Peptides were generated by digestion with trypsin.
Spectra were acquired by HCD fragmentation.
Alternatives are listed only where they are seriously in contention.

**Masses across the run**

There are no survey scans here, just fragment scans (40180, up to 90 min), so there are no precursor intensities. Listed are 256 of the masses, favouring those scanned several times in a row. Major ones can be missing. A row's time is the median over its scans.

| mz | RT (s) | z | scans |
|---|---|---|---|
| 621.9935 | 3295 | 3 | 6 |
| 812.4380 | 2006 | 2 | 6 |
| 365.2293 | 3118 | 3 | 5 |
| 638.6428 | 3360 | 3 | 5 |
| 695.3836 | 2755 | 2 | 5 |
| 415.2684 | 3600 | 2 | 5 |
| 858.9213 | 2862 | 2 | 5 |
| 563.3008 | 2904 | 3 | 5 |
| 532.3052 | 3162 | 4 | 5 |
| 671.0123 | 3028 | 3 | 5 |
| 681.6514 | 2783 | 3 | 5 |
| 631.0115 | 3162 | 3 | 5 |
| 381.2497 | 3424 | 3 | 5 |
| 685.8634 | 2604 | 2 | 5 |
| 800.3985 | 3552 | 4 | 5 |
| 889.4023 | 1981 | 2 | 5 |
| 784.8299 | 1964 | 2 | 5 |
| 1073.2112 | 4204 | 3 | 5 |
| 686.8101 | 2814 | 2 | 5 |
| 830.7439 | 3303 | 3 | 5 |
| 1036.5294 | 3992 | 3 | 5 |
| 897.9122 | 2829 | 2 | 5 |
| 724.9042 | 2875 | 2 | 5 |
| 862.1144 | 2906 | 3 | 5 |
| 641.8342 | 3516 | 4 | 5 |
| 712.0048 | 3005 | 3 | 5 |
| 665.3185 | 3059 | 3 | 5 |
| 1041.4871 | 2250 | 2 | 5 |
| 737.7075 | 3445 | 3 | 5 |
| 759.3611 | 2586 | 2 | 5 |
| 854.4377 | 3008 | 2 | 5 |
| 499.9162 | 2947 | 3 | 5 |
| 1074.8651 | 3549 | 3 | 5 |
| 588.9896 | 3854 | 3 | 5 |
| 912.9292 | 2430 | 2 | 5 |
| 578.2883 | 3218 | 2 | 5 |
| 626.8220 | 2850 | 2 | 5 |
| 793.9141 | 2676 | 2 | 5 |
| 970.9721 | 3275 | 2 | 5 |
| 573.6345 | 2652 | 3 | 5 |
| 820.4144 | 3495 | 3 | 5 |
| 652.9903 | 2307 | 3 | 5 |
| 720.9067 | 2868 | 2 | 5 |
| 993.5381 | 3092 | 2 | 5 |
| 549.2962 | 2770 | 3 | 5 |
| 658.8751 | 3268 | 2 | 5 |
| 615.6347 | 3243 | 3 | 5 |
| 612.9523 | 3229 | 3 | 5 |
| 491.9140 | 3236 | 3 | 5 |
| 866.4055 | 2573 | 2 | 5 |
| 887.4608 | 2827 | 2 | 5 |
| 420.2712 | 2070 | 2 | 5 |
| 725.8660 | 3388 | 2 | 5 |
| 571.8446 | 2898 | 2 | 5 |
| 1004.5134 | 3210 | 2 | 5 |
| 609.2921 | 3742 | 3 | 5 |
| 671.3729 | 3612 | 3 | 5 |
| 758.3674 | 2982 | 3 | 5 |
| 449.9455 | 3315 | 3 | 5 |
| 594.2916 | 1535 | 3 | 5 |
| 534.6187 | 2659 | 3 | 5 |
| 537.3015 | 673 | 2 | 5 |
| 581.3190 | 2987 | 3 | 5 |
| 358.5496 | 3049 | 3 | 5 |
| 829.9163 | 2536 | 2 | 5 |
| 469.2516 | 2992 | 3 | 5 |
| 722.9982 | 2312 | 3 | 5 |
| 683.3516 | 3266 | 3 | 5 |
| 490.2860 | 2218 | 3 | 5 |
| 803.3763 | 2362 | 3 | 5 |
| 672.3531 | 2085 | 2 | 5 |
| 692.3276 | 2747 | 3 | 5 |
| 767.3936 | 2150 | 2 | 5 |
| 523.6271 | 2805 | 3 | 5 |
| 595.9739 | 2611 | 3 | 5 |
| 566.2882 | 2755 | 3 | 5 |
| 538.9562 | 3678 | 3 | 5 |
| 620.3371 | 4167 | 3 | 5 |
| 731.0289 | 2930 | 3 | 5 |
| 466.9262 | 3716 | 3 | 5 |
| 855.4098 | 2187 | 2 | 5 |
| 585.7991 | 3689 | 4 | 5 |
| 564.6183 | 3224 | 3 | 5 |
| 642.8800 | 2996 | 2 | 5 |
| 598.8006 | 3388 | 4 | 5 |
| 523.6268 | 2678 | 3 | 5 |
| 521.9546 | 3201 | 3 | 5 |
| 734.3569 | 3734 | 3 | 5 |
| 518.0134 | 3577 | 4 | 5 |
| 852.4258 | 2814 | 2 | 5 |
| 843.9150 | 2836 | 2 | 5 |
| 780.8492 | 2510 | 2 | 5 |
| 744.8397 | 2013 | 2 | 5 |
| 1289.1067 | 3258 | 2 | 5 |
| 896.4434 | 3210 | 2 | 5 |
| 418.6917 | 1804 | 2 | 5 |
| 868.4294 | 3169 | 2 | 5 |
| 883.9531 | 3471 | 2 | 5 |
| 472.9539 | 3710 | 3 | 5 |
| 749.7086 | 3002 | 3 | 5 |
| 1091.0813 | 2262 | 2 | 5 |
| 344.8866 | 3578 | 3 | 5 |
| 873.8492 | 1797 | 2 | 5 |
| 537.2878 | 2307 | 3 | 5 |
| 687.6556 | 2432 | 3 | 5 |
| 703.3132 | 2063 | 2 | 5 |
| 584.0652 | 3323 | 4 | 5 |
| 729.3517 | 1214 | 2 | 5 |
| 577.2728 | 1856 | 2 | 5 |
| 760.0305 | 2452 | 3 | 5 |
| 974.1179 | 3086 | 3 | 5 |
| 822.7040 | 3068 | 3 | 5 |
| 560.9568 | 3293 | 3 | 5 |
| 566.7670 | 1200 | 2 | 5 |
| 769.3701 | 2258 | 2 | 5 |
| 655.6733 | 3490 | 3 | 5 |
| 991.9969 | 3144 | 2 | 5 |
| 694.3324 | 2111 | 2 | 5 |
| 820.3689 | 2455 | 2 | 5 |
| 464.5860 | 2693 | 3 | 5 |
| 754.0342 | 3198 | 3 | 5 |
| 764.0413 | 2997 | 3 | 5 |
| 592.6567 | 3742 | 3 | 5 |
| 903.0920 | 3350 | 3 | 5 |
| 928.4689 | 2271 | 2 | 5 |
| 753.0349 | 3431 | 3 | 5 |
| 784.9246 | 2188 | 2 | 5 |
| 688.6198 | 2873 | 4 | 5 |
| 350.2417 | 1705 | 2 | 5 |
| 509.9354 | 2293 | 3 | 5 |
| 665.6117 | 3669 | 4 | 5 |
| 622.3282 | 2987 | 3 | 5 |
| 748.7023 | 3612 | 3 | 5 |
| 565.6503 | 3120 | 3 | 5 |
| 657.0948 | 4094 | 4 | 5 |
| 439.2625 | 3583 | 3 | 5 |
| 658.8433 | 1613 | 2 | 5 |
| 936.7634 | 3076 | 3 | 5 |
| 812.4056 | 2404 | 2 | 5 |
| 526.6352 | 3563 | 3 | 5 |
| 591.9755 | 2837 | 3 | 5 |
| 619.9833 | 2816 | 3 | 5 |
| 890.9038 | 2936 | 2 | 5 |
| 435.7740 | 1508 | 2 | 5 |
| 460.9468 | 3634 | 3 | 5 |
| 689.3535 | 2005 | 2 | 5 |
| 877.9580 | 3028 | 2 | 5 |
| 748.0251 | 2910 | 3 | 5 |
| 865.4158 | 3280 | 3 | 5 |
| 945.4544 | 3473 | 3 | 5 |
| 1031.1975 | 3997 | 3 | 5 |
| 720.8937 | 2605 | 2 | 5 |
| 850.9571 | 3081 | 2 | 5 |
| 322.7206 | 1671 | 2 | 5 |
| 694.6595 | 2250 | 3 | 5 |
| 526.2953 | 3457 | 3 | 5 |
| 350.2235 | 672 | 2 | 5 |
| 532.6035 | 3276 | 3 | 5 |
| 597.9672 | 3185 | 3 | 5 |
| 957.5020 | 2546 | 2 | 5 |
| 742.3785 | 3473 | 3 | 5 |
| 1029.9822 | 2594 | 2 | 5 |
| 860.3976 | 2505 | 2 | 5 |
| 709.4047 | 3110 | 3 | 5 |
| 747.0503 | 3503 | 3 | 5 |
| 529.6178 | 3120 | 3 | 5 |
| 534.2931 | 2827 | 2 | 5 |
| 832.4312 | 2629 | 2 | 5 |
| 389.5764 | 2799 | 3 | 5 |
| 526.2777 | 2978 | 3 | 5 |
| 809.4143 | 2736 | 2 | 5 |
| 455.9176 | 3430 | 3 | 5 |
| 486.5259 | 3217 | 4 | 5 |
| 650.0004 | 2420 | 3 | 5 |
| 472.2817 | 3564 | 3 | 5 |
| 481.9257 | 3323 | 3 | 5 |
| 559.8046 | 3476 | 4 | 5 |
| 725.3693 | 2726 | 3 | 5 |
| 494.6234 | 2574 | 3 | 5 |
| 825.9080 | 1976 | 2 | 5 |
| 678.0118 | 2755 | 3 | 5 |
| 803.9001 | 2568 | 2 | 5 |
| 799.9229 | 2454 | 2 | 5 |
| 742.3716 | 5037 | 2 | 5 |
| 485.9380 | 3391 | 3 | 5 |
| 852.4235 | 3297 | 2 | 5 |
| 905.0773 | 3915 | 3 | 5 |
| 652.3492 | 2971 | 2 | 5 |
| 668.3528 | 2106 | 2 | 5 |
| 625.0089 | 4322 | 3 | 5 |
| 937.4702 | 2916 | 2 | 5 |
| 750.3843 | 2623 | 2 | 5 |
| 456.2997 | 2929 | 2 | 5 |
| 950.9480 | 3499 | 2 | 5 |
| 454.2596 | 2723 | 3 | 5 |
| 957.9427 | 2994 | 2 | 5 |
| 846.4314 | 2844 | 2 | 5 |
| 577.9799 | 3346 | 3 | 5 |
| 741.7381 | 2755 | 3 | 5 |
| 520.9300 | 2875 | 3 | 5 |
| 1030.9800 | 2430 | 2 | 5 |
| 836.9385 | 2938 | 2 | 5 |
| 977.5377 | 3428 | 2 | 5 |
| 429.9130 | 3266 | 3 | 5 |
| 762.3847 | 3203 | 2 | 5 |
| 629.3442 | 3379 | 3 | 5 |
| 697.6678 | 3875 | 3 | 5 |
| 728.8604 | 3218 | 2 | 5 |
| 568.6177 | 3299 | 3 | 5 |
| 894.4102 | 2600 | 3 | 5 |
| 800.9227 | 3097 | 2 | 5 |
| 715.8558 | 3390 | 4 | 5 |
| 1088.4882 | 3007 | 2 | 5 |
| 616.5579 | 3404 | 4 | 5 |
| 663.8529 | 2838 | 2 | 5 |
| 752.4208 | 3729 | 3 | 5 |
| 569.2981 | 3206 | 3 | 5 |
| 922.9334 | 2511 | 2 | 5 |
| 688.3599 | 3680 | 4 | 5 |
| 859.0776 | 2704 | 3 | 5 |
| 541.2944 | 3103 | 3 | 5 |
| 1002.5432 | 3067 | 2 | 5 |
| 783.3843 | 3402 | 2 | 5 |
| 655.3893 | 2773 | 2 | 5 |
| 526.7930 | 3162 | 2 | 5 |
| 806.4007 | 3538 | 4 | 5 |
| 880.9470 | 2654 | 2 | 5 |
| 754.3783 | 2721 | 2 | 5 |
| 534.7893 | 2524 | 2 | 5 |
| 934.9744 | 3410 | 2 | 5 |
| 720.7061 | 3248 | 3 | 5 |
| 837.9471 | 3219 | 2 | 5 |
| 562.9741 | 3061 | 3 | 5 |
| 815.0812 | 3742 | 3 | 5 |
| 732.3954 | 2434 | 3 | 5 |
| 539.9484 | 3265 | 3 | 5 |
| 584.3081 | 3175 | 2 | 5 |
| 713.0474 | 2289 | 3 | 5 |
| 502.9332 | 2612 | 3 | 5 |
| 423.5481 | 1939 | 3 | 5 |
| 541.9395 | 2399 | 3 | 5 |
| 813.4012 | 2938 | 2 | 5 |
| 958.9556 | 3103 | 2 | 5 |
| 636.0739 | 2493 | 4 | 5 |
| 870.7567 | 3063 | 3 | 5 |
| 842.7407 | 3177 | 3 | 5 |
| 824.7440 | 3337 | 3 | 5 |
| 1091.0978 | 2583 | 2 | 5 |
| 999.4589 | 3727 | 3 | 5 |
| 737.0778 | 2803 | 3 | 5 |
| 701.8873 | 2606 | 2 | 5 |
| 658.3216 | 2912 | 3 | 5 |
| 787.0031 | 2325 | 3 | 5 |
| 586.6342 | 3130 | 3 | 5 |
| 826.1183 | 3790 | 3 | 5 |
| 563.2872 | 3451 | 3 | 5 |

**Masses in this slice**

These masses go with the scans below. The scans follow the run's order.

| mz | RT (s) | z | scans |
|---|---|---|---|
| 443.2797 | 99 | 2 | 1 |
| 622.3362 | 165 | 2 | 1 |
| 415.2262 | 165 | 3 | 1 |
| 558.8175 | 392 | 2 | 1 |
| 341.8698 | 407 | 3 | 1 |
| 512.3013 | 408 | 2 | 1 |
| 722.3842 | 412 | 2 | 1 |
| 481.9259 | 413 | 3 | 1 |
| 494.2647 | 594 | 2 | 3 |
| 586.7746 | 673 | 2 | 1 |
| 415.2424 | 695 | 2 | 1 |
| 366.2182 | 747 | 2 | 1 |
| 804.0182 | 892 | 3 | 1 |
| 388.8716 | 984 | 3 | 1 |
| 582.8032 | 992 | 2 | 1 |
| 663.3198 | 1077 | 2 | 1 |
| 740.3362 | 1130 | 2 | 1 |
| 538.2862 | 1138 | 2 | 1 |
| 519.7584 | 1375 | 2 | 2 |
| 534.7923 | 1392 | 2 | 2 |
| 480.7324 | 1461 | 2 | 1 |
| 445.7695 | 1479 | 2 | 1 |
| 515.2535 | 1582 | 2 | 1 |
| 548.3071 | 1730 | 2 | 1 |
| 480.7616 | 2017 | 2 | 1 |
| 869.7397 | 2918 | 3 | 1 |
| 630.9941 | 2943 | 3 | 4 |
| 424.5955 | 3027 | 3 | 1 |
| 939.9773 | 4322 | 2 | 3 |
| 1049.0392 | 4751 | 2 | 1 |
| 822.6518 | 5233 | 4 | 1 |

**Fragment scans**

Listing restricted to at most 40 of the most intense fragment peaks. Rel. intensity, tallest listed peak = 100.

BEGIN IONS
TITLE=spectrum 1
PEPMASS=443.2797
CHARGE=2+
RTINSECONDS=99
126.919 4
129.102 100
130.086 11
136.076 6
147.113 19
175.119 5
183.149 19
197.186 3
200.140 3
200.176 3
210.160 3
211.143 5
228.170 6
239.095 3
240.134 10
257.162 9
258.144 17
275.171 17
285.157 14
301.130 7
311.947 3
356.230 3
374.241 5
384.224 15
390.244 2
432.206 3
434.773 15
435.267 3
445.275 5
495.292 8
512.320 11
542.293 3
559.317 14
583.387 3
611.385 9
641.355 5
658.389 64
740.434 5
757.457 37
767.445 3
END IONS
Interpreted peaks: [(147.11, "y1 +K"), (275.17, "y2 +Q"), (374.24, "y3 +V"), (445.28, "y4 +A"), (559.32, "y5 +N"), (658.39, "y6 +V"), (757.46, "y7 +V"), (228.17, "b2 +KV"), (512.32, "b5 +VNA"), (611.39, "b6 +V"), (129.10, "y1-H2O"), (130.09, "y1-NH3"), (257.16, "y2-H2O"), (258.14, "y2-NH3"), (356.23, "y3-H2O"), (542.29, "y5-NH3"), (641.36, "y6-NH3"), (740.43, "y7-NH3"), (210.16, "b2-H2O"), (211.14, "b2-NH3"), (495.29, "b5-NH3"), (200.18, "a2"), (434.77, "p-NH3 2+"), (285.16, "internal-VNA"), (384.22, "internal-VVNA")]
Top hit: KVVNAVQK
Match probability: 0.99
Runners-up: none close

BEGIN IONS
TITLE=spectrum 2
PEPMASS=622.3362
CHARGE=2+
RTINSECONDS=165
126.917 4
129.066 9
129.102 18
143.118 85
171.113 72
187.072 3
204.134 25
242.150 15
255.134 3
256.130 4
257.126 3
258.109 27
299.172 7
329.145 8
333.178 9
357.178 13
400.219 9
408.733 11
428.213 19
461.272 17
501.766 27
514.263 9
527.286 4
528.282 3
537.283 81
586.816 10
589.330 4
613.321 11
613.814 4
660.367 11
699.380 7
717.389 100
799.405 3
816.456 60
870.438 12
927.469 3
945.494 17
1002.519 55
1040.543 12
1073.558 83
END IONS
Interpreted peaks: [(204.13, "y2 +GK"), (333.18, "y3 +E"), (461.27, "y4 +K"), (589.33, "y5 +Q"), (660.37, "y6 +A"), (717.39, "y7 +G"), (816.46, "y8 +V"), (408.73, "y8 2+"), (945.49, "y9 +E"), (1002.52, "y10 +G"), (501.77, "y10 2+"), (1073.56, "y11 +A"), (537.28, "y11 2+"), (586.82, "y12 2+ +V"), (171.11, "b2 +AV"), (242.15, "b3 +A"), (299.17, "b4 +G"), (428.21, "b5 +E"), (527.29, "b6 +V"), (1040.54, "b11"), (129.10, "y1-H2O"), (699.38, "y7-H2O"), (400.22, "y8-NH3 2+"), (528.28, "y11-H2O 2+"), (143.12, "a2"), (129.07, "internal-AG"), (187.07, "internal-GE"), (257.13, "internal-GAQ"), (258.11, "internal-AGE"), (357.18, "internal-VAGE")]
Top hit: AVAGEVGAQKEGK
Match probability: 0.99
Runners-up: none close

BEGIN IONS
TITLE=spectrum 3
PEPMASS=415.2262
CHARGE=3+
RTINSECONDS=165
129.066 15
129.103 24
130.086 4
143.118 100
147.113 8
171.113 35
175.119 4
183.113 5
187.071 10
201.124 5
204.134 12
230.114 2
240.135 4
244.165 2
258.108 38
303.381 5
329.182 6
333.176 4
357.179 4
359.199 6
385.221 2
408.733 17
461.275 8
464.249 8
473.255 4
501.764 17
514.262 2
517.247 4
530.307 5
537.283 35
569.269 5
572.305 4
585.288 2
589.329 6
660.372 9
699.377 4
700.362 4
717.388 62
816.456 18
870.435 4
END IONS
Same neutral mass as scan 2, at another charge and at about the same time. Shared peaks include scan 2's y4, y5, y6, y7, y8, y8 2+, y10 2+ and y11 2+.
Interpreted peaks: [(147.11, "y1 +K"), (204.13, "y2 +G"), (333.18, "y3 +E"), (461.28, "y4 +K"), (589.33, "y5 +Q"), (660.37, "y6 +A"), (717.39, "y7 +G"), (359.20, "y7 2+"), (816.46, "y8 +V"), (408.73, "y8 2+"), (473.26, "y9 2+ +E"), (501.76, "y10 2+ +G"), (537.28, "y11 2+ +A"), (171.11, "b2 +AV"), (129.10, "y1-H2O"), (130.09, "y1-NH3"), (572.31, "y5-NH3"), (699.38, "y7-H2O"), (700.36, "y7-NH3"), (464.25, "y9-H2O 2+"), (143.12, "a2"), (129.07, "internal-AG"), (187.07, "internal-GE"), (258.11, "internal-AGE"), (357.18, "internal-VAGE"), (385.22, "internal-GAQK")]
Top hit: AVAGEVGAQKEGK
Match probability: 0.99
Runners-up: none close

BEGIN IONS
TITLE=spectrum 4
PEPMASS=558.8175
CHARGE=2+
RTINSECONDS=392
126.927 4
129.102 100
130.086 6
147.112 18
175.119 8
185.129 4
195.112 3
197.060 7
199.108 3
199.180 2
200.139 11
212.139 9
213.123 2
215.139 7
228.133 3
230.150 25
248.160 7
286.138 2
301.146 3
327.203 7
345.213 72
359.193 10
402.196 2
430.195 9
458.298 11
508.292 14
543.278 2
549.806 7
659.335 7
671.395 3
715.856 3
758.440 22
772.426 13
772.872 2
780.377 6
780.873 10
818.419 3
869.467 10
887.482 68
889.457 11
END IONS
Interpreted peaks: [(147.11, "y1 +K"), (248.16, "y2 +T"), (345.21, "y3 +P"), (458.30, "y4 +L"), (758.44, "y7 +SNV"), (887.48, "y8 +E"), (508.29, "y9 2+ +K"), (230.15, "b2 +TK"), (359.19, "b3 +E"), (659.34, "b6 +SNV"), (772.43, "b7 +L"), (869.47, "b8 +P"), (129.10, "y1-H2O"), (130.09, "y1-NH3"), (327.20, "y3-H2O"), (212.14, "b2-H2O"), (213.12, "b2-NH3"), (549.81, "p-H2O 2+"), (199.11, "internal-PT"), (430.20, "internal-ESNV")]
Top hit: TKESNVLPTK
Match probability: 0.99
Runners-up: none close

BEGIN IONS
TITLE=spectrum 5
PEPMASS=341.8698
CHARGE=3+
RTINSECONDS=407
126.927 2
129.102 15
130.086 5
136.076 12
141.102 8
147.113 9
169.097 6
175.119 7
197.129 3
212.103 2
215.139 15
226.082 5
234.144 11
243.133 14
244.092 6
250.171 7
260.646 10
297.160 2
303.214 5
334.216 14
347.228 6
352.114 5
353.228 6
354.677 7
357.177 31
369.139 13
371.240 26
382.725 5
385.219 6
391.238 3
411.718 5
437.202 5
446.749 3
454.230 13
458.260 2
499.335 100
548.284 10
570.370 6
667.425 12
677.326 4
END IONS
Interpreted peaks: [(147.11, "y1 +K"), (303.21, "y2 +R"), (499.34, "y4 +PV"), (250.17, "y4 2+"), (570.37, "y5 +A"), (667.43, "y6 +P"), (334.22, "y6 2+"), (391.24, "y7 2+ +N"), (243.13, "b2 +LE"), (357.18, "b3 +N"), (454.23, "b4 +P"), (129.10, "y1-H2O"), (130.09, "y1-NH3"), (382.73, "y7-NH3 2+"), (446.75, "y8-H2O 2+"), (437.20, "b4-NH3"), (215.14, "a2"), (141.10, "internal-PA-CO"), (169.10, "internal-PA"), (197.13, "internal-PV"), (212.10, "internal-NP"), (226.08, "internal-EN-H2O"), (244.09, "internal-EN"), (353.23, "internal-PVR")]
Top hit: LENPAPVRK
Match probability: 0.99
Runners-up: none close

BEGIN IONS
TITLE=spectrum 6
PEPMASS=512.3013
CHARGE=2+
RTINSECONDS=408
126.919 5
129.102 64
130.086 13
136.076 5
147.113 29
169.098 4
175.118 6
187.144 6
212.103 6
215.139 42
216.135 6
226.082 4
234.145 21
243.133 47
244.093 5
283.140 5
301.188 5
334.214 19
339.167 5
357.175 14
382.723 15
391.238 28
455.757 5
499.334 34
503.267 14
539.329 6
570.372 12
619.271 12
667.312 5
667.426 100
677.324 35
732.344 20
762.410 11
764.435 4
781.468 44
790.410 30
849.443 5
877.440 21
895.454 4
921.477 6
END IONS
The same neutral mass as scan 5, at another charge and at about the same time. The peaks in common include that scan's b2, b3, y1, y4, y5, y6, y6 2+ and y7 2+.
Interpreted peaks: [(147.11, "y1 +K"), (499.33, "y4 +PVR"), (570.37, "y5 +A"), (667.43, "y6 +P"), (334.21, "y6 2+"), (781.47, "y7 +N"), (391.24, "y7 2+"), (455.76, "y8 2+ +E"), (243.13, "b2 +LE"), (357.18, "b3 +N"), (129.10, "y1-H2O"), (130.09, "y1-NH3"), (764.44, "y7-NH3"), (382.72, "y7-NH3 2+"), (339.17, "b3-H2O"), (215.14, "a2"), (169.10, "internal-PA"), (212.10, "internal-NP"), (226.08, "internal-EN-H2O"), (244.09, "internal-EN"), (283.14, "internal-NPA")]
Top hit: LENPAPVRK
Match probability: 0.99
Runners-up: none close

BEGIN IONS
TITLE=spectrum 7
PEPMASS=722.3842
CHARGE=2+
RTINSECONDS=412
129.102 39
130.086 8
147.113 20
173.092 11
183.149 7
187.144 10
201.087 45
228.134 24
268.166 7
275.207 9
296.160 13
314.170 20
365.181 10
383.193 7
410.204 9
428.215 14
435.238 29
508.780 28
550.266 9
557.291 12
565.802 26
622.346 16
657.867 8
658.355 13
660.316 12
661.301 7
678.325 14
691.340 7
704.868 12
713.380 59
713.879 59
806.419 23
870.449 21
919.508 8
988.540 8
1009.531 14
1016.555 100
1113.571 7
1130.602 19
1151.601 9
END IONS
Interpreted peaks: [(147.11, "y1 +K"), (275.21, "y2 +K"), (435.24, "y3 +C(+57.02)"), (550.27, "y4 +D"), (678.33, "y5 +Q"), (806.42, "y6 +K"), (919.51, "y7 +I"), (1016.56, "y8 +P"), (508.78, "y8 2+"), (1130.60, "y9 +N"), (565.80, "y9 2+"), (622.35, "y10 2+ +L"), (657.87, "y11 2+ +A"), (201.09, "b2 +EA"), (314.17, "b3 +L"), (428.22, "b4 +N"), (1009.53, "b9"), (129.10, "y1-H2O"), (130.09, "y1-NH3"), (660.32, "y5-H2O"), (661.30, "y5-NH3"), (1113.57, "y9-NH3"), (557.29, "y9-NH3 2+"), (296.16, "b3-H2O"), (410.20, "b4-H2O"), (173.09, "a2"), (713.38, "p-H2O 2+"), (713.88, "p-NH3 2+"), (228.13, "internal-LN")]
Top hit: EALNPIKQDC(+57.02)KK
Match probability: 0.99
Runners-up: none close

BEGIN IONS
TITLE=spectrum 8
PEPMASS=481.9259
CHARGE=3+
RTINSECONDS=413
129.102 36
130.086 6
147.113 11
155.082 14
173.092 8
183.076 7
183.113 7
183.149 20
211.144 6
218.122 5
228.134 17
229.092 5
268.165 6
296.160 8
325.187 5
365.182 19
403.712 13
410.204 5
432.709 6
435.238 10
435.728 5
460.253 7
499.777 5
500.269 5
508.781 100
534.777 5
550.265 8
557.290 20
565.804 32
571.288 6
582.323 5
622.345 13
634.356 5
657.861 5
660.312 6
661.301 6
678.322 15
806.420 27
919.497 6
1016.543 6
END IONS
Same neutral mass as scan 7, at another charge and at about the same time. Recurring here: scan 7's y4, y5, y6, y7, y8 2+, y9 2+, y10 2+ and y11 2+.
Interpreted peaks: [(147.11, "y1 +K"), (435.24, "y3 +C(+57.02)K"), (218.12, "y3 2+"), (550.27, "y4 +D"), (678.32, "y5 +Q"), (806.42, "y6 +K"), (403.71, "y6 2+"), (919.50, "y7 +I"), (460.25, "y7 2+"), (508.78, "y8 2+ +P"), (565.80, "y9 2+ +N"), (622.35, "y10 2+ +L"), (657.86, "y11 2+ +A"), (129.10, "y1-H2O"), (130.09, "y1-NH3"), (660.31, "y5-H2O"), (661.30, "y5-NH3"), (499.78, "y8-H2O 2+"), (500.27, "y8-NH3 2+"), (557.29, "y9-NH3 2+"), (183.08, "b2-H2O"), (296.16, "b3-H2O"), (410.20, "b4-H2O"), (173.09, "a2"), (183.15, "internal-PI-CO"), (211.14, "internal-PI"), (228.13, "internal-LN"), (325.19, "internal-LNP"), (582.32, "internal-PIKQD")]
Top hit: EALNPIKQDC(+57.02)KK
Match probability: 0.99
Runners-up: none close

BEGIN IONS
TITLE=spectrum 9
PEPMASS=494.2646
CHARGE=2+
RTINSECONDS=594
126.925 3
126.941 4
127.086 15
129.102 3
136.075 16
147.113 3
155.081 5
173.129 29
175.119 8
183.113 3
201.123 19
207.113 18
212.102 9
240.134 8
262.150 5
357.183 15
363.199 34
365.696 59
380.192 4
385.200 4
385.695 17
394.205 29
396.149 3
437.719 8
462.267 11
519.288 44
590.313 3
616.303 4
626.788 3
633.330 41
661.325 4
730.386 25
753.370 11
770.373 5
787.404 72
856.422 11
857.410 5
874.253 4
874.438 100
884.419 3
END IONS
Interpreted peaks: -
Top hit: unidentified

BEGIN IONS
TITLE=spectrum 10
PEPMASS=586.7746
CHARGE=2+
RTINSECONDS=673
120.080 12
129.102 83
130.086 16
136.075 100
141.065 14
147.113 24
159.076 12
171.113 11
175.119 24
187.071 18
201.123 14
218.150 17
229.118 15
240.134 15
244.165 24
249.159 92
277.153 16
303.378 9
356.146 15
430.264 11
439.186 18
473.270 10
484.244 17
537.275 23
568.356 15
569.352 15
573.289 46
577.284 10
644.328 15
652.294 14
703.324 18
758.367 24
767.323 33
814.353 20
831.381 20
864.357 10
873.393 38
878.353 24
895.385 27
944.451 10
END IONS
Interpreted peaks: -
Top hit: unassigned

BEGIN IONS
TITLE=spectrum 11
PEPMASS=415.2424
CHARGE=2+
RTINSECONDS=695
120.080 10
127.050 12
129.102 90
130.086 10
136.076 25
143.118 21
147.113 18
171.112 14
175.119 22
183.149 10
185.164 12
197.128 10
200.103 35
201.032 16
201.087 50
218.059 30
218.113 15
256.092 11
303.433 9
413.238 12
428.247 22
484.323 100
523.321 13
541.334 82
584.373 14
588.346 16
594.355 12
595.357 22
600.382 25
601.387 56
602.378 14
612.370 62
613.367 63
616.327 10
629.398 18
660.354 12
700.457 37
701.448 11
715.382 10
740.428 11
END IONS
Interpreted peaks: [(218.11, "y2 +QA"), (428.25, "b4"), (541.33, "b5 +L"), (612.37, "b6 +A"), (740.43, "b7 +Q"), (200.10, "y2-H2O"), (201.09, "y2-NH3"), (523.32, "b5-H2O"), (594.36, "b6-H2O"), (584.37, "a6"), (413.24, "internal-AVEL")]
Top hit: KAVELAQA
Match probability: 0.98
Runners-up: none close

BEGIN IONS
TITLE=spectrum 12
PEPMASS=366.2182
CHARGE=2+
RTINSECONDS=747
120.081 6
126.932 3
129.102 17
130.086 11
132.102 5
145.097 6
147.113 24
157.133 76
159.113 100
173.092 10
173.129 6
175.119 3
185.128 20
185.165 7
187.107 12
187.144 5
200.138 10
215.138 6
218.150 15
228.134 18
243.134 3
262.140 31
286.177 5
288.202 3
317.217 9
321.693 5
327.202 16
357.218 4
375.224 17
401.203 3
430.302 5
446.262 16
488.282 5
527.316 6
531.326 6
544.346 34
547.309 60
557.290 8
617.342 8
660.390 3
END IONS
Interpreted peaks: [(147.11, "y1 +K"), (262.14, "y2 +D"), (375.22, "y3 +I"), (446.26, "y4 +A"), (547.31, "y5 +T"), (660.39, "y6 +L"), (185.13, "b2 +AL"), (286.18, "b3 +T"), (129.10, "y1-H2O"), (130.09, "y1-NH3"), (321.69, "y6-H2O 2+"), (157.13, "a2"), (145.10, "internal-TA-CO"), (173.09, "internal-TA"), (187.14, "internal-LT-CO"), (215.14, "internal-LT"), (401.20, "internal-TAID")]
Top hit: ALTAIDK
Match probability: 0.95
Runners-up: none close

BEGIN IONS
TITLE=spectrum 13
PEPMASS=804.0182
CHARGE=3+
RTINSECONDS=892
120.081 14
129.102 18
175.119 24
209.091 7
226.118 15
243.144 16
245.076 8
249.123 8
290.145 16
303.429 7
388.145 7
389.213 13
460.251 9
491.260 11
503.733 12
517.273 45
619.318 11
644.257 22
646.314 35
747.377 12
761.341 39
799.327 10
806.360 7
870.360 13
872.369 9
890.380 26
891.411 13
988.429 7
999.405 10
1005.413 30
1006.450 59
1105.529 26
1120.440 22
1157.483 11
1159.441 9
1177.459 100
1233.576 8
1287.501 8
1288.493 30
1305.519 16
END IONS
Interpreted peaks: [(175.12, "y1 +R"), (290.15, "y2 +D"), (389.21, "y3 +V"), (460.25, "y4 +A"), (517.27, "y5 +G"), (646.31, "y6 +E"), (761.34, "y7 +D"), (890.38, "y8 +E"), (1005.41, "y9 +D"), (1120.44, "y10 +D"), (1177.46, "y11 +G"), (1305.52, "y12 +Q"), (243.14, "b2 +NK"), (491.26, "b4 +FT"), (619.32, "b5 +Q"), (747.38, "b6 +Q"), (1006.45, "b9 +GSD"), (503.73, "b9 2+"), (1105.53, "b10 +V"), (1233.58, "b11 +Q"), (872.37, "y8-H2O"), (1159.44, "y11-H2O"), (1287.50, "y12-H2O"), (1288.49, "y12-NH3"), (644.26, "y12-H2O 2+"), (226.12, "b2-NH3"), (245.08, "internal-DE"), (249.12, "internal-FT"), (388.15, "internal-QGSD"), (120.08, "immonium F")]
Top hit: NKFTQQGSDVQGDDEDEGAVDR
Match probability: 0.99
Runners-up: none close

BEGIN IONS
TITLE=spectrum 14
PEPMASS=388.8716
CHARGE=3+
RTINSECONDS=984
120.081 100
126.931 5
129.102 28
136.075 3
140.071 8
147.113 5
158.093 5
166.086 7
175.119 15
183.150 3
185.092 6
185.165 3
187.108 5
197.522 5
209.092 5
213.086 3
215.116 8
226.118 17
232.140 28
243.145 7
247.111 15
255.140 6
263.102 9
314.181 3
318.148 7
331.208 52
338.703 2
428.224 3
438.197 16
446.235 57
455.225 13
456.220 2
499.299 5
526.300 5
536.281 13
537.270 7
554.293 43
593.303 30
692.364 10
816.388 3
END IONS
Interpreted peaks: [(175.12, "y1 +R"), (232.14, "y2 +G"), (331.21, "y3 +V"), (446.24, "y4 +D"), (593.30, "y5 +F"), (692.36, "y6 +V"), (158.09, "y1-NH3"), (215.12, "y2-NH3"), (314.18, "y3-NH3"), (428.22, "y4-H2O"), (213.09, "b2-H2O"), (455.23, "b4-H2O"), (554.29, "b5-H2O"), (816.39, "b7-H2O"), (243.15, "internal-NK"), (263.10, "internal-FD"), (120.08, "immonium F")]
Top hit: ETNKVFDVGR
Match probability: 0.99
Runners-up: none close

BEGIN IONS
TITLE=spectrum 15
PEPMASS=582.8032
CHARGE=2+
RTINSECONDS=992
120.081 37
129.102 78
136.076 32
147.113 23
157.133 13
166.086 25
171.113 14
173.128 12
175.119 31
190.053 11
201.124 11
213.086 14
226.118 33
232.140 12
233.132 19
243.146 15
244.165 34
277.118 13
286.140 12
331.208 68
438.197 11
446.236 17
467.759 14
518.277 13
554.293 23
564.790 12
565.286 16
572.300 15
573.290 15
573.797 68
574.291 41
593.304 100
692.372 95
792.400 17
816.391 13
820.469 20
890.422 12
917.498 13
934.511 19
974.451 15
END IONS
The same neutral mass as scan 14, in a different charge state and at about the same time. The peaks in common include that scan's y1, y2, y3, y4, y5 and y6.
Interpreted peaks: [(175.12, "y1 +R"), (232.14, "y2 +G"), (331.21, "y3 +V"), (446.24, "y4 +D"), (593.30, "y5 +F"), (692.37, "y6 +V"), (820.47, "y7 +K"), (934.51, "y8 +N"), (467.76, "y8 2+"), (518.28, "y9 2+ +T"), (572.30, "b5"), (213.09, "b2-H2O"), (554.29, "b5-H2O"), (816.39, "b7-H2O"), (573.80, "p-H2O 2+"), (574.29, "p-NH3 2+"), (243.15, "internal-NK"), (120.08, "immonium F")]
Top hit: ETNKVFDVGR
Match probability: 0.99
Runners-up: none close

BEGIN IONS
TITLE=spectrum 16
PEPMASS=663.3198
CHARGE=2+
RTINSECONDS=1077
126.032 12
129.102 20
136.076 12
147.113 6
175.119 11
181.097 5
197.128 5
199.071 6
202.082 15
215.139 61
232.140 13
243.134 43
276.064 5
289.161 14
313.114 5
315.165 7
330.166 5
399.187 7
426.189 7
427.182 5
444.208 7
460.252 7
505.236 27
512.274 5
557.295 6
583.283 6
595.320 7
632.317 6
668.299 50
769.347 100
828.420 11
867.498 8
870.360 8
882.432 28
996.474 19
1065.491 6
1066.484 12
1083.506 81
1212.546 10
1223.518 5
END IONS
Interpreted peaks: [(175.12, "y1 +R"), (289.16, "y2 +N"), (505.24, "y4 +SE"), (668.30, "y5 +Y"), (769.35, "y6 +T"), (882.43, "y7 +L"), (996.47, "y8 +N"), (1083.51, "y9 +S"), (1212.55, "y10 +E"), (243.13, "b2 +LE"), (330.17, "b3 +S"), (444.21, "b4 +N"), (557.30, "b5 +L"), (1065.49, "y9-H2O"), (1066.48, "y9-NH3"), (427.18, "b4-NH3"), (215.14, "a2"), (202.08, "internal-SN"), (315.17, "internal-SNL"), (136.08, "immonium Y")]
Top hit: LESNLTYSENR
Match probability: 0.99
Runners-up: none close

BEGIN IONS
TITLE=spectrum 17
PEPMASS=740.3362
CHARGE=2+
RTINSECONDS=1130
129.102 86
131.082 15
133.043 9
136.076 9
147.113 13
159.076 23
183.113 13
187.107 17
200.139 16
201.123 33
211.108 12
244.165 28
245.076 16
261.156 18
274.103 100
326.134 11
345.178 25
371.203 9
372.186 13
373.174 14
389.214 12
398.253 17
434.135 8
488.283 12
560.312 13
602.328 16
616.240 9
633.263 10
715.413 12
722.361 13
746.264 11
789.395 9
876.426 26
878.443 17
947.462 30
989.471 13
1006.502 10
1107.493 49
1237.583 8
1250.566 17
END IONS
Interpreted peaks: [(244.17, "y2 +KP"), (789.40, "y7"), (876.43, "y8 +S"), (947.46, "y9 +A"), (1107.49, "y10 +C(+57.02)"), (159.08, "b2 +SA"), (274.10, "b3 +D"), (373.17, "b4 +V"), (131.08, "a2"), (345.18, "a4"), (133.04, "immonium C(cam)")]
Top hit: SADVC(+57.02)ASSC(+57.02)NLAKP
Match probability: 0.99
Runners-up: none close

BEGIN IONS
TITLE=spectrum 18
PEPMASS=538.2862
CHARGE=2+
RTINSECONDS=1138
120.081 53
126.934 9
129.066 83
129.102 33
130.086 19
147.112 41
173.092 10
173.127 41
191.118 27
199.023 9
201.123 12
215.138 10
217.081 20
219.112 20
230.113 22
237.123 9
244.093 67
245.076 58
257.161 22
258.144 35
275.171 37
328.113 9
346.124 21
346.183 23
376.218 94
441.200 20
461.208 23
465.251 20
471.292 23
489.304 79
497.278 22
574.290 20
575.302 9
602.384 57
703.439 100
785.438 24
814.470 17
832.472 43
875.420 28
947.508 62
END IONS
Interpreted peaks: [(147.11, "y1 +K"), (275.17, "y2 +Q"), (376.22, "y3 +T"), (489.30, "y4 +L"), (602.38, "y5 +I"), (703.44, "y6 +T"), (832.47, "y7 +E"), (947.51, "y8 +D"), (129.07, "b2 +GA"), (244.09, "b3 +D"), (129.10, "y1-H2O"), (130.09, "y1-NH3"), (257.16, "y2-H2O"), (258.14, "y2-NH3"), (471.29, "y4-H2O"), (814.47, "y7-H2O"), (465.25, "y8-H2O 2+"), (215.14, "internal-TI"), (217.08, "internal-DE-CO"), (230.11, "internal-TQ"), (245.08, "internal-DE"), (328.11, "internal-DET-H2O"), (346.12, "internal-DET")]
Top hit: GADETILTQK
Match probability: 0.99
Runners-up: none close

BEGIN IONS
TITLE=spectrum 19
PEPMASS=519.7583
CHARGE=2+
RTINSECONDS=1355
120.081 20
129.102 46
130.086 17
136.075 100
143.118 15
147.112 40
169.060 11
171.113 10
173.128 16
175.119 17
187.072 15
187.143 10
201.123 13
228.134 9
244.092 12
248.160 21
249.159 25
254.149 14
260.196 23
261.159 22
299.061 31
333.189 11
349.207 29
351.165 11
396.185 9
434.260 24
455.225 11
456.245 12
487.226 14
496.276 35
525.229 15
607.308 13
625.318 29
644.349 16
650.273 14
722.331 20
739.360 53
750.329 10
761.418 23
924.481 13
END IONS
Interpreted peaks: [(147.11, "y1 +K"), (248.16, "y2 +T"), (349.21, "y3 +T"), (496.28, "y4 +F"), (625.32, "y5 +E"), (739.36, "y6 +N"), (187.07, "b2 +EG"), (129.10, "y1-H2O"), (130.09, "y1-NH3"), (607.31, "y5-H2O"), (722.33, "y6-NH3"), (169.06, "b2-H2O"), (396.19, "b4-H2O"), (525.23, "b5-H2O"), (120.08, "immonium F")]
Top hit: EGLNEFTTK
Match probability: 0.99
Runners-up: none close

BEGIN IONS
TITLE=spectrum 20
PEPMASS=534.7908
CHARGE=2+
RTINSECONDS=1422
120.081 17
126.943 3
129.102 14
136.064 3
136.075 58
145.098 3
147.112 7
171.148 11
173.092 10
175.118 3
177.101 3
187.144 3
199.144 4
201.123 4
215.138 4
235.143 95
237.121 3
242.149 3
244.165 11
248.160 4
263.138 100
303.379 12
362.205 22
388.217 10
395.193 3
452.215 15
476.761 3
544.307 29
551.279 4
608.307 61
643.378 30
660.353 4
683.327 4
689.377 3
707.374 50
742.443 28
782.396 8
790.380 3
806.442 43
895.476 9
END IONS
Interpreted peaks: [(147.11, "y1 +K"), (248.16, "y2 +T"), (395.19, "y3 +M(+15.99)"), (452.22, "y4 +G"), (551.28, "y5 +V"), (608.31, "y6 +G"), (707.37, "y7 +V"), (806.44, "y8 +V"), (263.14, "b2 +VY"), (362.21, "b3 +V"), (129.10, "y1-H2O"), (388.22, "y4-CH4SO"), (544.31, "y6-CH4SO"), (643.38, "y7-CH4SO"), (742.44, "y8-CH4SO"), (235.14, "a2"), (171.15, "internal-VV-CO"), (199.14, "internal-VV"), (136.08, "immonium Y")]
Top hit: VYVVGVGM(+15.99)TK
Match probability: 0.99
Runners-up: none close

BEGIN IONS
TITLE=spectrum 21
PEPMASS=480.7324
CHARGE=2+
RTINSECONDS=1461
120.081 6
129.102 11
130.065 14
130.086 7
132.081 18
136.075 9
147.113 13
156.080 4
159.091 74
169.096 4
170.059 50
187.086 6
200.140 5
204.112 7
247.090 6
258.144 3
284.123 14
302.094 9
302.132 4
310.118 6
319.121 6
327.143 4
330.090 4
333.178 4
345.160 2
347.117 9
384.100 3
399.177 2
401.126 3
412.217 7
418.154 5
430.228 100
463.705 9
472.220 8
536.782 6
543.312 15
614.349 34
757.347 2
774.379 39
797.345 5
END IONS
Interpreted peaks: [(147.11, "y1 +K"), (333.18, "y3 +GE"), (430.23, "y4 +P"), (543.31, "y5 +L"), (614.35, "y6 +A"), (774.38, "y7 +C(+57.02)"), (347.12, "b2 +WC(+57.02)"), (418.15, "b3 +A"), (129.10, "y1-H2O"), (130.09, "y1-NH3"), (258.14, "y2-H2O"), (412.22, "y4-H2O"), (757.35, "y7-NH3"), (319.12, "a2"), (472.22, "p-NH3 2+"), (284.12, "internal-PGE"), (345.16, "internal-C(+57.02)AL"), (159.09, "immonium W")]
Top hit: WC(+57.02)ALPGEK
Match probability: 0.99
Runners-up: none close

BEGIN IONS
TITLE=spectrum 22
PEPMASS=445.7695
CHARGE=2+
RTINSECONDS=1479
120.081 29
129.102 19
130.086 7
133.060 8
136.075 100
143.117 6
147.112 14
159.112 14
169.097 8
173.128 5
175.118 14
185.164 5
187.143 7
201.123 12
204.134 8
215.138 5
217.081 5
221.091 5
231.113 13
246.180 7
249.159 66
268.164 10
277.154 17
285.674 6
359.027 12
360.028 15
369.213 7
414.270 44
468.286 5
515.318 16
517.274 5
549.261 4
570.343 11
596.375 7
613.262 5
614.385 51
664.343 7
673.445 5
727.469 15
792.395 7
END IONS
Interpreted peaks: [(147.11, "y1 +K"), (246.18, "y2 +V"), (414.27, "y4 +PA"), (515.32, "y5 +T"), (614.39, "y6 +V"), (727.47, "y7 +L"), (277.15, "b2 +YL"), (129.10, "y1-H2O"), (130.09, "y1-NH3"), (596.38, "y6-H2O"), (249.16, "a2"), (169.10, "internal-PA"), (173.13, "internal-VT-CO"), (201.12, "internal-VT"), (268.16, "internal-PAV"), (369.21, "internal-VTPA"), (136.08, "immonium Y")]
Top hit: YLVTPAVK
Match probability: 0.99
Runners-up: none close

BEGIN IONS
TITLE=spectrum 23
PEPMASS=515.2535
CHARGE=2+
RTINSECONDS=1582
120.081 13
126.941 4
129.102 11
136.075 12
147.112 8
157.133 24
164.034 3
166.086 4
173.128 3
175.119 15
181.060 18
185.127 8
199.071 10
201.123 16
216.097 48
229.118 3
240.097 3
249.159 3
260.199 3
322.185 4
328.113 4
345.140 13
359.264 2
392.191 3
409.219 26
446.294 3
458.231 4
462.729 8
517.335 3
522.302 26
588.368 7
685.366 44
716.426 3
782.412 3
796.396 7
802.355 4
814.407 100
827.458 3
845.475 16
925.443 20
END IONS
Interpreted peaks: [(175.12, "y1 +R"), (322.19, "y2 +F"), (409.22, "y3 +S"), (522.30, "y4 +I"), (685.37, "y5 +Y"), (814.41, "y6 +E"), (216.10, "b2 +SQ"), (345.14, "b3 +E"), (392.19, "y3-NH3"), (796.40, "y6-H2O"), (925.44, "y7-NH3"), (462.73, "y7-H2O 2+"), (199.07, "b2-NH3"), (328.11, "b3-NH3"), (173.13, "internal-IS-CO"), (201.12, "internal-IS"), (120.08, "immonium F"), (136.08, "immonium Y")]
Top hit: SQEYISFR
Match probability: 0.99
Runners-up: none close

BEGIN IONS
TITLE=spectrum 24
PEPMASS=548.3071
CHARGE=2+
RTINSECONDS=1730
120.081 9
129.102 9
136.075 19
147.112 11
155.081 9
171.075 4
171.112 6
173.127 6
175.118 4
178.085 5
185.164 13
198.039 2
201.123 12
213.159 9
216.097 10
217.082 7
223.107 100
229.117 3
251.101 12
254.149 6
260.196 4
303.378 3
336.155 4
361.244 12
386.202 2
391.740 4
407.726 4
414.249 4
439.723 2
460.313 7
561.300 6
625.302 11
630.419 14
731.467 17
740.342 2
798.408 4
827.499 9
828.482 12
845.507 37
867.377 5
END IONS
Interpreted peaks: [(147.11, "y1 +K"), (260.20, "y2 +L"), (361.24, "y3 +T"), (460.31, "y4 +V"), (630.42, "y6 +GI"), (731.47, "y7 +T"), (845.51, "y8 +N"), (251.10, "b2 +SY"), (129.10, "y1-H2O"), (827.50, "y8-H2O"), (828.48, "y8-NH3"), (414.25, "y8-H2O 2+"), (223.11, "a2"), (171.11, "internal-GI"), (173.13, "internal-VT-CO"), (185.16, "internal-IV-CO"), (201.12, "internal-VT"), (213.16, "internal-IV"), (216.10, "internal-NT"), (386.20, "internal-NTGI"), (136.08, "immonium Y")]
Top hit: SYNTGIVTLK
Match probability: 0.99
Runners-up: none close

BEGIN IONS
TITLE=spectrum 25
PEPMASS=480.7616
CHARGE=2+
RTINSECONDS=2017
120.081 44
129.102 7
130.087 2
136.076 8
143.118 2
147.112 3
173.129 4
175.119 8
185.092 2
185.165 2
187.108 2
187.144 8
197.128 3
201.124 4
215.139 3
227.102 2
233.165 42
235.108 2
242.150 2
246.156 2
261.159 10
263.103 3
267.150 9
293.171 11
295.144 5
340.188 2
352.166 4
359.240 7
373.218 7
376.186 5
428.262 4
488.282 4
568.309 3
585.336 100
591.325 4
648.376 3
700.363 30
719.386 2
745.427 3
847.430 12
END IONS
Interpreted peaks: [(175.12, "y1 +R"), (246.16, "y2 +A"), (359.24, "y3 +L"), (488.28, "y4 +E"), (585.34, "y5 +P"), (293.17, "y5 2+"), (700.36, "y6 +D"), (847.43, "y7 +F"), (261.16, "b2 +LF"), (376.19, "b3 +D"), (568.31, "y5-NH3"), (233.17, "a2"), (227.10, "internal-PE"), (235.11, "internal-FD-CO"), (263.10, "internal-FD"), (340.19, "internal-PEL"), (120.08, "immonium F")]
Top hit: LFDPELAR
Match probability: 0.98
Runners-up: none close

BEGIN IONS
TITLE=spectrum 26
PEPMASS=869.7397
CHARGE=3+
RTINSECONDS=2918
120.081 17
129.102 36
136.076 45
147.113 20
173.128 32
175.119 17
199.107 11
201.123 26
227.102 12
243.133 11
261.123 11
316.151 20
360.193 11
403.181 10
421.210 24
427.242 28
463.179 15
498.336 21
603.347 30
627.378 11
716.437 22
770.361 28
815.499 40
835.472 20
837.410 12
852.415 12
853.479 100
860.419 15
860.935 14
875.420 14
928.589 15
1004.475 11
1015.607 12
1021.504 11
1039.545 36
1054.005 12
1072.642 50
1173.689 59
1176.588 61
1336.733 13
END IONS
Interpreted peaks: [(175.12, "y1 +R"), (498.34, "y4 +PII"), (627.38, "y5 +E"), (853.48, "y7 +PE"), (427.24, "y7 2+"), (1039.55, "y9 +GE"), (243.13, "b2 +LE"), (835.47, "y7-H2O"), (316.15, "internal-SEV"), (136.08, "immonium Y")]
Top hit: LENDSEVLC(+57.02)SEYQGEPEEPIIR via the M+1 peak
Match probability: 0.90
Runners-up: none close

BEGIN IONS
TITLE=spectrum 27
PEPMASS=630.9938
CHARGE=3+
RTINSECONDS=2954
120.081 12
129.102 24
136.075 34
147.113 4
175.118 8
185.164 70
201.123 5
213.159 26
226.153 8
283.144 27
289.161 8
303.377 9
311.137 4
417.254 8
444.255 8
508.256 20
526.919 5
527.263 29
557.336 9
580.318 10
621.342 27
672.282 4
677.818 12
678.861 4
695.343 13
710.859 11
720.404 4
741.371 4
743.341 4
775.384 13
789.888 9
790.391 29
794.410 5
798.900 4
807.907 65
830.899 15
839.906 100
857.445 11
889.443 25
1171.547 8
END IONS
Interpreted peaks: [(175.12, "y1 +R"), (508.26, "y4 +SM(+15.99)V"), (621.34, "y5 +L"), (720.40, "y6 +V"), (710.86, "y12 2+"), (775.38, "y13 2+ +E"), (839.91, "y14 2+ +E"), (889.44, "y15 2+ +V"), (213.16, "b2 +LV"), (1171.55, "b10"), (444.26, "y4-CH4SO"), (557.34, "y5-CH4SO"), (678.86, "y12-CH4SO 2+"), (807.91, "y14-CH4SO 2+"), (830.90, "y14-H2O 2+"), (857.45, "y15-CH4SO 2+"), (185.16, "a2"), (201.12, "internal-LS")]
Top hit: LVEENRVDESVLSM(+15.99)VR
Match probability: 0.99
Runners-up: none close

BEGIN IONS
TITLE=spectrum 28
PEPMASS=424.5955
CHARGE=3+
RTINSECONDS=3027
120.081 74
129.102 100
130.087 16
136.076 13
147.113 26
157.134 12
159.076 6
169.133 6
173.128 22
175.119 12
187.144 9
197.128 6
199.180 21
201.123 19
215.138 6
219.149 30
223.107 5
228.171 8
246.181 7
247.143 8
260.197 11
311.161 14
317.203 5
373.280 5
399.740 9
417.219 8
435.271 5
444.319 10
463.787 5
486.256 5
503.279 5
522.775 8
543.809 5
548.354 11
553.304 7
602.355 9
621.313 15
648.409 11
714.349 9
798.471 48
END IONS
Interpreted peaks: [(147.11, "y1 +K"), (246.18, "y2 +V"), (503.28, "y4 +QE"), (602.36, "y5 +V"), (798.47, "y7 +PV"), (399.74, "y7 2+"), (463.79, "y8 2+ +K"), (247.14, "b2 +FV"), (129.10, "y1-H2O"), (130.09, "y1-NH3"), (228.17, "y2-H2O"), (486.26, "y4-NH3"), (219.15, "a2"), (120.08, "immonium F")]
Top hit: FVVKPVVQEVK
Match probability: 0.99
Runners-up: none close

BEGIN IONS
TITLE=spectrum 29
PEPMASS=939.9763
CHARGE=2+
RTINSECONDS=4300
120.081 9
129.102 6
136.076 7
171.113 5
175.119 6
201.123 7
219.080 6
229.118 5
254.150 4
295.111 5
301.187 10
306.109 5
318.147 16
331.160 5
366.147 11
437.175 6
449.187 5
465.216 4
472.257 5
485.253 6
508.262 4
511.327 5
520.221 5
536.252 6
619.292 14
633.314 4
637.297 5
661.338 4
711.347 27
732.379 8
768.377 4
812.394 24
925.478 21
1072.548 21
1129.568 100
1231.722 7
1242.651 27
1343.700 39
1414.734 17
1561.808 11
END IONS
Interpreted peaks: [(175.12, "y1 +R"), (485.25, "y3 +YF"), (711.35, "y5 +PE"), (812.39, "y6 +T"), (925.48, "y7 +I"), (1072.55, "y8 +F"), (1129.57, "y9 +G"), (1242.65, "y10 +I"), (1343.70, "y11 +T"), (1414.73, "y12 +A"), (1561.81, "y13 +F"), (171.11, "b2 +VA"), (318.15, "b3 +M(+15.99)"), (465.22, "b4 +F"), (536.25, "b5 +A"), (637.30, "b6 +T"), (254.15, "b3-CH4SO"), (472.26, "b5-CH4SO"), (619.29, "b6-H2O"), (732.38, "b7-H2O"), (508.26, "a5"), (219.08, "internal-AM(+15.99)"), (295.11, "internal-M(+15.99)F"), (366.15, "internal-AM(+15.99)F"), (120.08, "immonium F"), (136.08, "immonium Y")]
Top hit: VAM(+15.99)FATIGFITPEYFR
Match probability: 0.99
Runners-up: none close

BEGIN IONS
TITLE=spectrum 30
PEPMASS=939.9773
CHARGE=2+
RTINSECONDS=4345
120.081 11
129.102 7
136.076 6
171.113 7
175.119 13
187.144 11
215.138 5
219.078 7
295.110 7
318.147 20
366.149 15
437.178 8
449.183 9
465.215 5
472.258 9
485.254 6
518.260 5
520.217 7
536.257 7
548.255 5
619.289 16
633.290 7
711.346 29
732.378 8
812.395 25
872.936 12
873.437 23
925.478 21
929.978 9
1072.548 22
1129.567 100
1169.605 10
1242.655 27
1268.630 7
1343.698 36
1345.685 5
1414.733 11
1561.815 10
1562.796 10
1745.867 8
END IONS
Same precursor as scan 29. Shared peaks include scan 29's y6, y7, y8, y9, y10, y11, y12 and y13.
Interpreted peaks: [(175.12, "y1 +R"), (485.25, "y3 +YF"), (711.35, "y5 +PE"), (812.40, "y6 +T"), (925.48, "y7 +I"), (1072.55, "y8 +F"), (1129.57, "y9 +G"), (1242.66, "y10 +I"), (1343.70, "y11 +T"), (1414.73, "y12 +A"), (1561.82, "y13 +F"), (171.11, "b2 +VA"), (318.15, "b3 +M(+15.99)"), (465.22, "b4 +F"), (536.26, "b5 +A"), (472.26, "b5-CH4SO"), (619.29, "b6-H2O"), (732.38, "b7-H2O"), (187.14, "internal-TI-CO"), (215.14, "internal-TI"), (219.08, "internal-AM(+15.99)"), (295.11, "internal-M(+15.99)F"), (366.15, "internal-AM(+15.99)F"), (120.08, "immonium F"), (136.08, "immonium Y")]
Top hit: VAM(+15.99)FATIGFITPEYFR
Match probability: 0.99
Runners-up: none close

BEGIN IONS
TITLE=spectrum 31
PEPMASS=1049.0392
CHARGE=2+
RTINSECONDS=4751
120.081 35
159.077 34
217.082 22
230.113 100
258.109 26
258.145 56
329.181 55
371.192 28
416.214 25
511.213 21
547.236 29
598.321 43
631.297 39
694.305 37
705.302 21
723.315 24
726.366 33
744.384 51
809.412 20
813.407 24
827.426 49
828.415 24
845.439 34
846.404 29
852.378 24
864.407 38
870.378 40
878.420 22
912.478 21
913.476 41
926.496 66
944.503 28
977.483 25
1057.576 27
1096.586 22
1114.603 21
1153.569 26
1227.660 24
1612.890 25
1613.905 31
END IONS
Interpreted peaks: [(723.32, "y8"), (870.38, "y9 +F"), (1153.57, "y12 +IGL"), (230.11, "b2 +TQ"), (329.18, "b3 +V"), (416.21, "b4 +S"), (631.30, "b7 +SGA"), (744.38, "b8 +L"), (845.44, "b9 +T"), (944.50, "b10 +V"), (1057.58, "b11 +I"), (1114.60, "b12 +G"), (159.08, "y2-H2O"), (258.15, "y3-H2O"), (705.30, "y8-H2O"), (852.38, "y9-H2O"), (726.37, "b8-H2O"), (827.43, "b9-H2O"), (828.42, "b9-NH3"), (926.50, "b10-H2O"), (1096.59, "b12-H2O"), (217.08, "internal-SE"), (120.08, "immonium F")]
Top hit: TQVSSGALTVIGLFGSSSEVGT
Match probability: 0.99
Runners-up: none close

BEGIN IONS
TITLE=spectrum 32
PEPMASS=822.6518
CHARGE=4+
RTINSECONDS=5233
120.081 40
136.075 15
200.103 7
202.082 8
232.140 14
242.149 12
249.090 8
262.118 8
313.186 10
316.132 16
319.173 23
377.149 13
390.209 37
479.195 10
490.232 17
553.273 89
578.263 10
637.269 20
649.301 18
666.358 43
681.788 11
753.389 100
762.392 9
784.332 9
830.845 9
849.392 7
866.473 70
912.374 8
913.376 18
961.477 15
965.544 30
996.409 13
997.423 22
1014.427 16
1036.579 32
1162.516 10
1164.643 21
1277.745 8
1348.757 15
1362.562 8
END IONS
Interpreted peaks: [(232.14, "y2 +GR"), (319.17, "y3 +S"), (390.21, "y4 +A"), (553.27, "y5 +Y"), (666.36, "y6 +L"), (753.39, "y7 +S"), (866.47, "y8 +L"), (965.54, "y9 +V"), (1036.58, "y10 +A"), (1164.64, "y11 +Q"), (1348.76, "y13 +AI"), (637.27, "b5"), (784.33, "b6 +F"), (913.38, "b7 +E"), (1014.43, "b8 +T"), (1362.56, "b11 +FNS"), (996.41, "b8-H2O"), (200.10, "internal-QA"), (202.08, "internal-NS"), (242.15, "internal-QI"), (262.12, "internal-FN"), (313.19, "internal-AIQ"), (316.13, "internal-PAM(+15.99)"), (479.20, "internal-PAM(+15.99)Y"), (578.26, "internal-PAM(+15.99)YV"), (649.30, "internal-PAM(+15.99)YVA"), (120.08, "immonium F"), (136.08, "immonium Y")]
Top hit: M(+31.99)TQIMFETFNSPAM(+15.99)YVAIQAVLSLYASGR
Match probability: 0.55
Runners-up: MTQIM(+31.99)FETFNSPAM(+15.99)YVAIQAVLSLYASGR, probability 0.30
These differ only in where the modification sits.

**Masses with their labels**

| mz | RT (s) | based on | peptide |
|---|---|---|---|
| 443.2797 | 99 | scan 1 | KVVNAVQK |
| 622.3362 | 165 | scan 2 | AVAGEVGAQKEGK |
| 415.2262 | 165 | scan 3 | AVAGEVGAQKEGK |
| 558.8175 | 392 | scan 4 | TKESNVLPTK |
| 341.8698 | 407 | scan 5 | LENPAPVRK |
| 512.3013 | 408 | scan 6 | LENPAPVRK |
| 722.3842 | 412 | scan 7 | EALNPIKQDC(+57.02)KK |
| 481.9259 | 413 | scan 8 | EALNPIKQDC(+57.02)KK |
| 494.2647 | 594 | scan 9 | unassigned |
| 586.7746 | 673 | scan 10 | unassigned |
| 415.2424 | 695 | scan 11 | KAVELAQA |
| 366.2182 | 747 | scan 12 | ALTAIDK |
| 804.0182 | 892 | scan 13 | NKFTQQGSDVQGDDEDEGAVDR |
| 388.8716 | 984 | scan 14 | ETNKVFDVGR |
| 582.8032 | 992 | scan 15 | ETNKVFDVGR |
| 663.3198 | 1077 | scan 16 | LESNLTYSENR |
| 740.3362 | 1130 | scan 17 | SADVC(+57.02)ASSC(+57.02)NLAKP |
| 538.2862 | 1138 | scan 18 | GADETILTQK |
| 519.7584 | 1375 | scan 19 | EGLNEFTTK |
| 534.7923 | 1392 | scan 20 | VYVVGVGM(+15.99)TK |
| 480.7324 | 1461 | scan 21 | WC(+57.02)ALPGEK |
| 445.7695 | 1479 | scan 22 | YLVTPAVK |
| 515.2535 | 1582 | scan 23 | SQEYISFR |
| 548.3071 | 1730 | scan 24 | SYNTGIVTLK |
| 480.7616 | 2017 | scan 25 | LFDPELAR |
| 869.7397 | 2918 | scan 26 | LENDSEVLC(+57.02)SEYQGEPEEPIIR via the M+1 peak |
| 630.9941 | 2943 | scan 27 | LVEENRVDESVLSM(+15.99)VR |
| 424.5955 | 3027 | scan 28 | FVVKPVVQEVK |
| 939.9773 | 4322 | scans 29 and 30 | VAM(+15.99)FATIGFITPEYFR |
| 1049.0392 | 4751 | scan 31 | TQVSSGALTVIGLFGSSSEVGT |
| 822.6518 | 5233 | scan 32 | M(+31.99)TQIMFETFNSPAM(+15.99)YVAIQAVLSLYASGR (site uncertain) |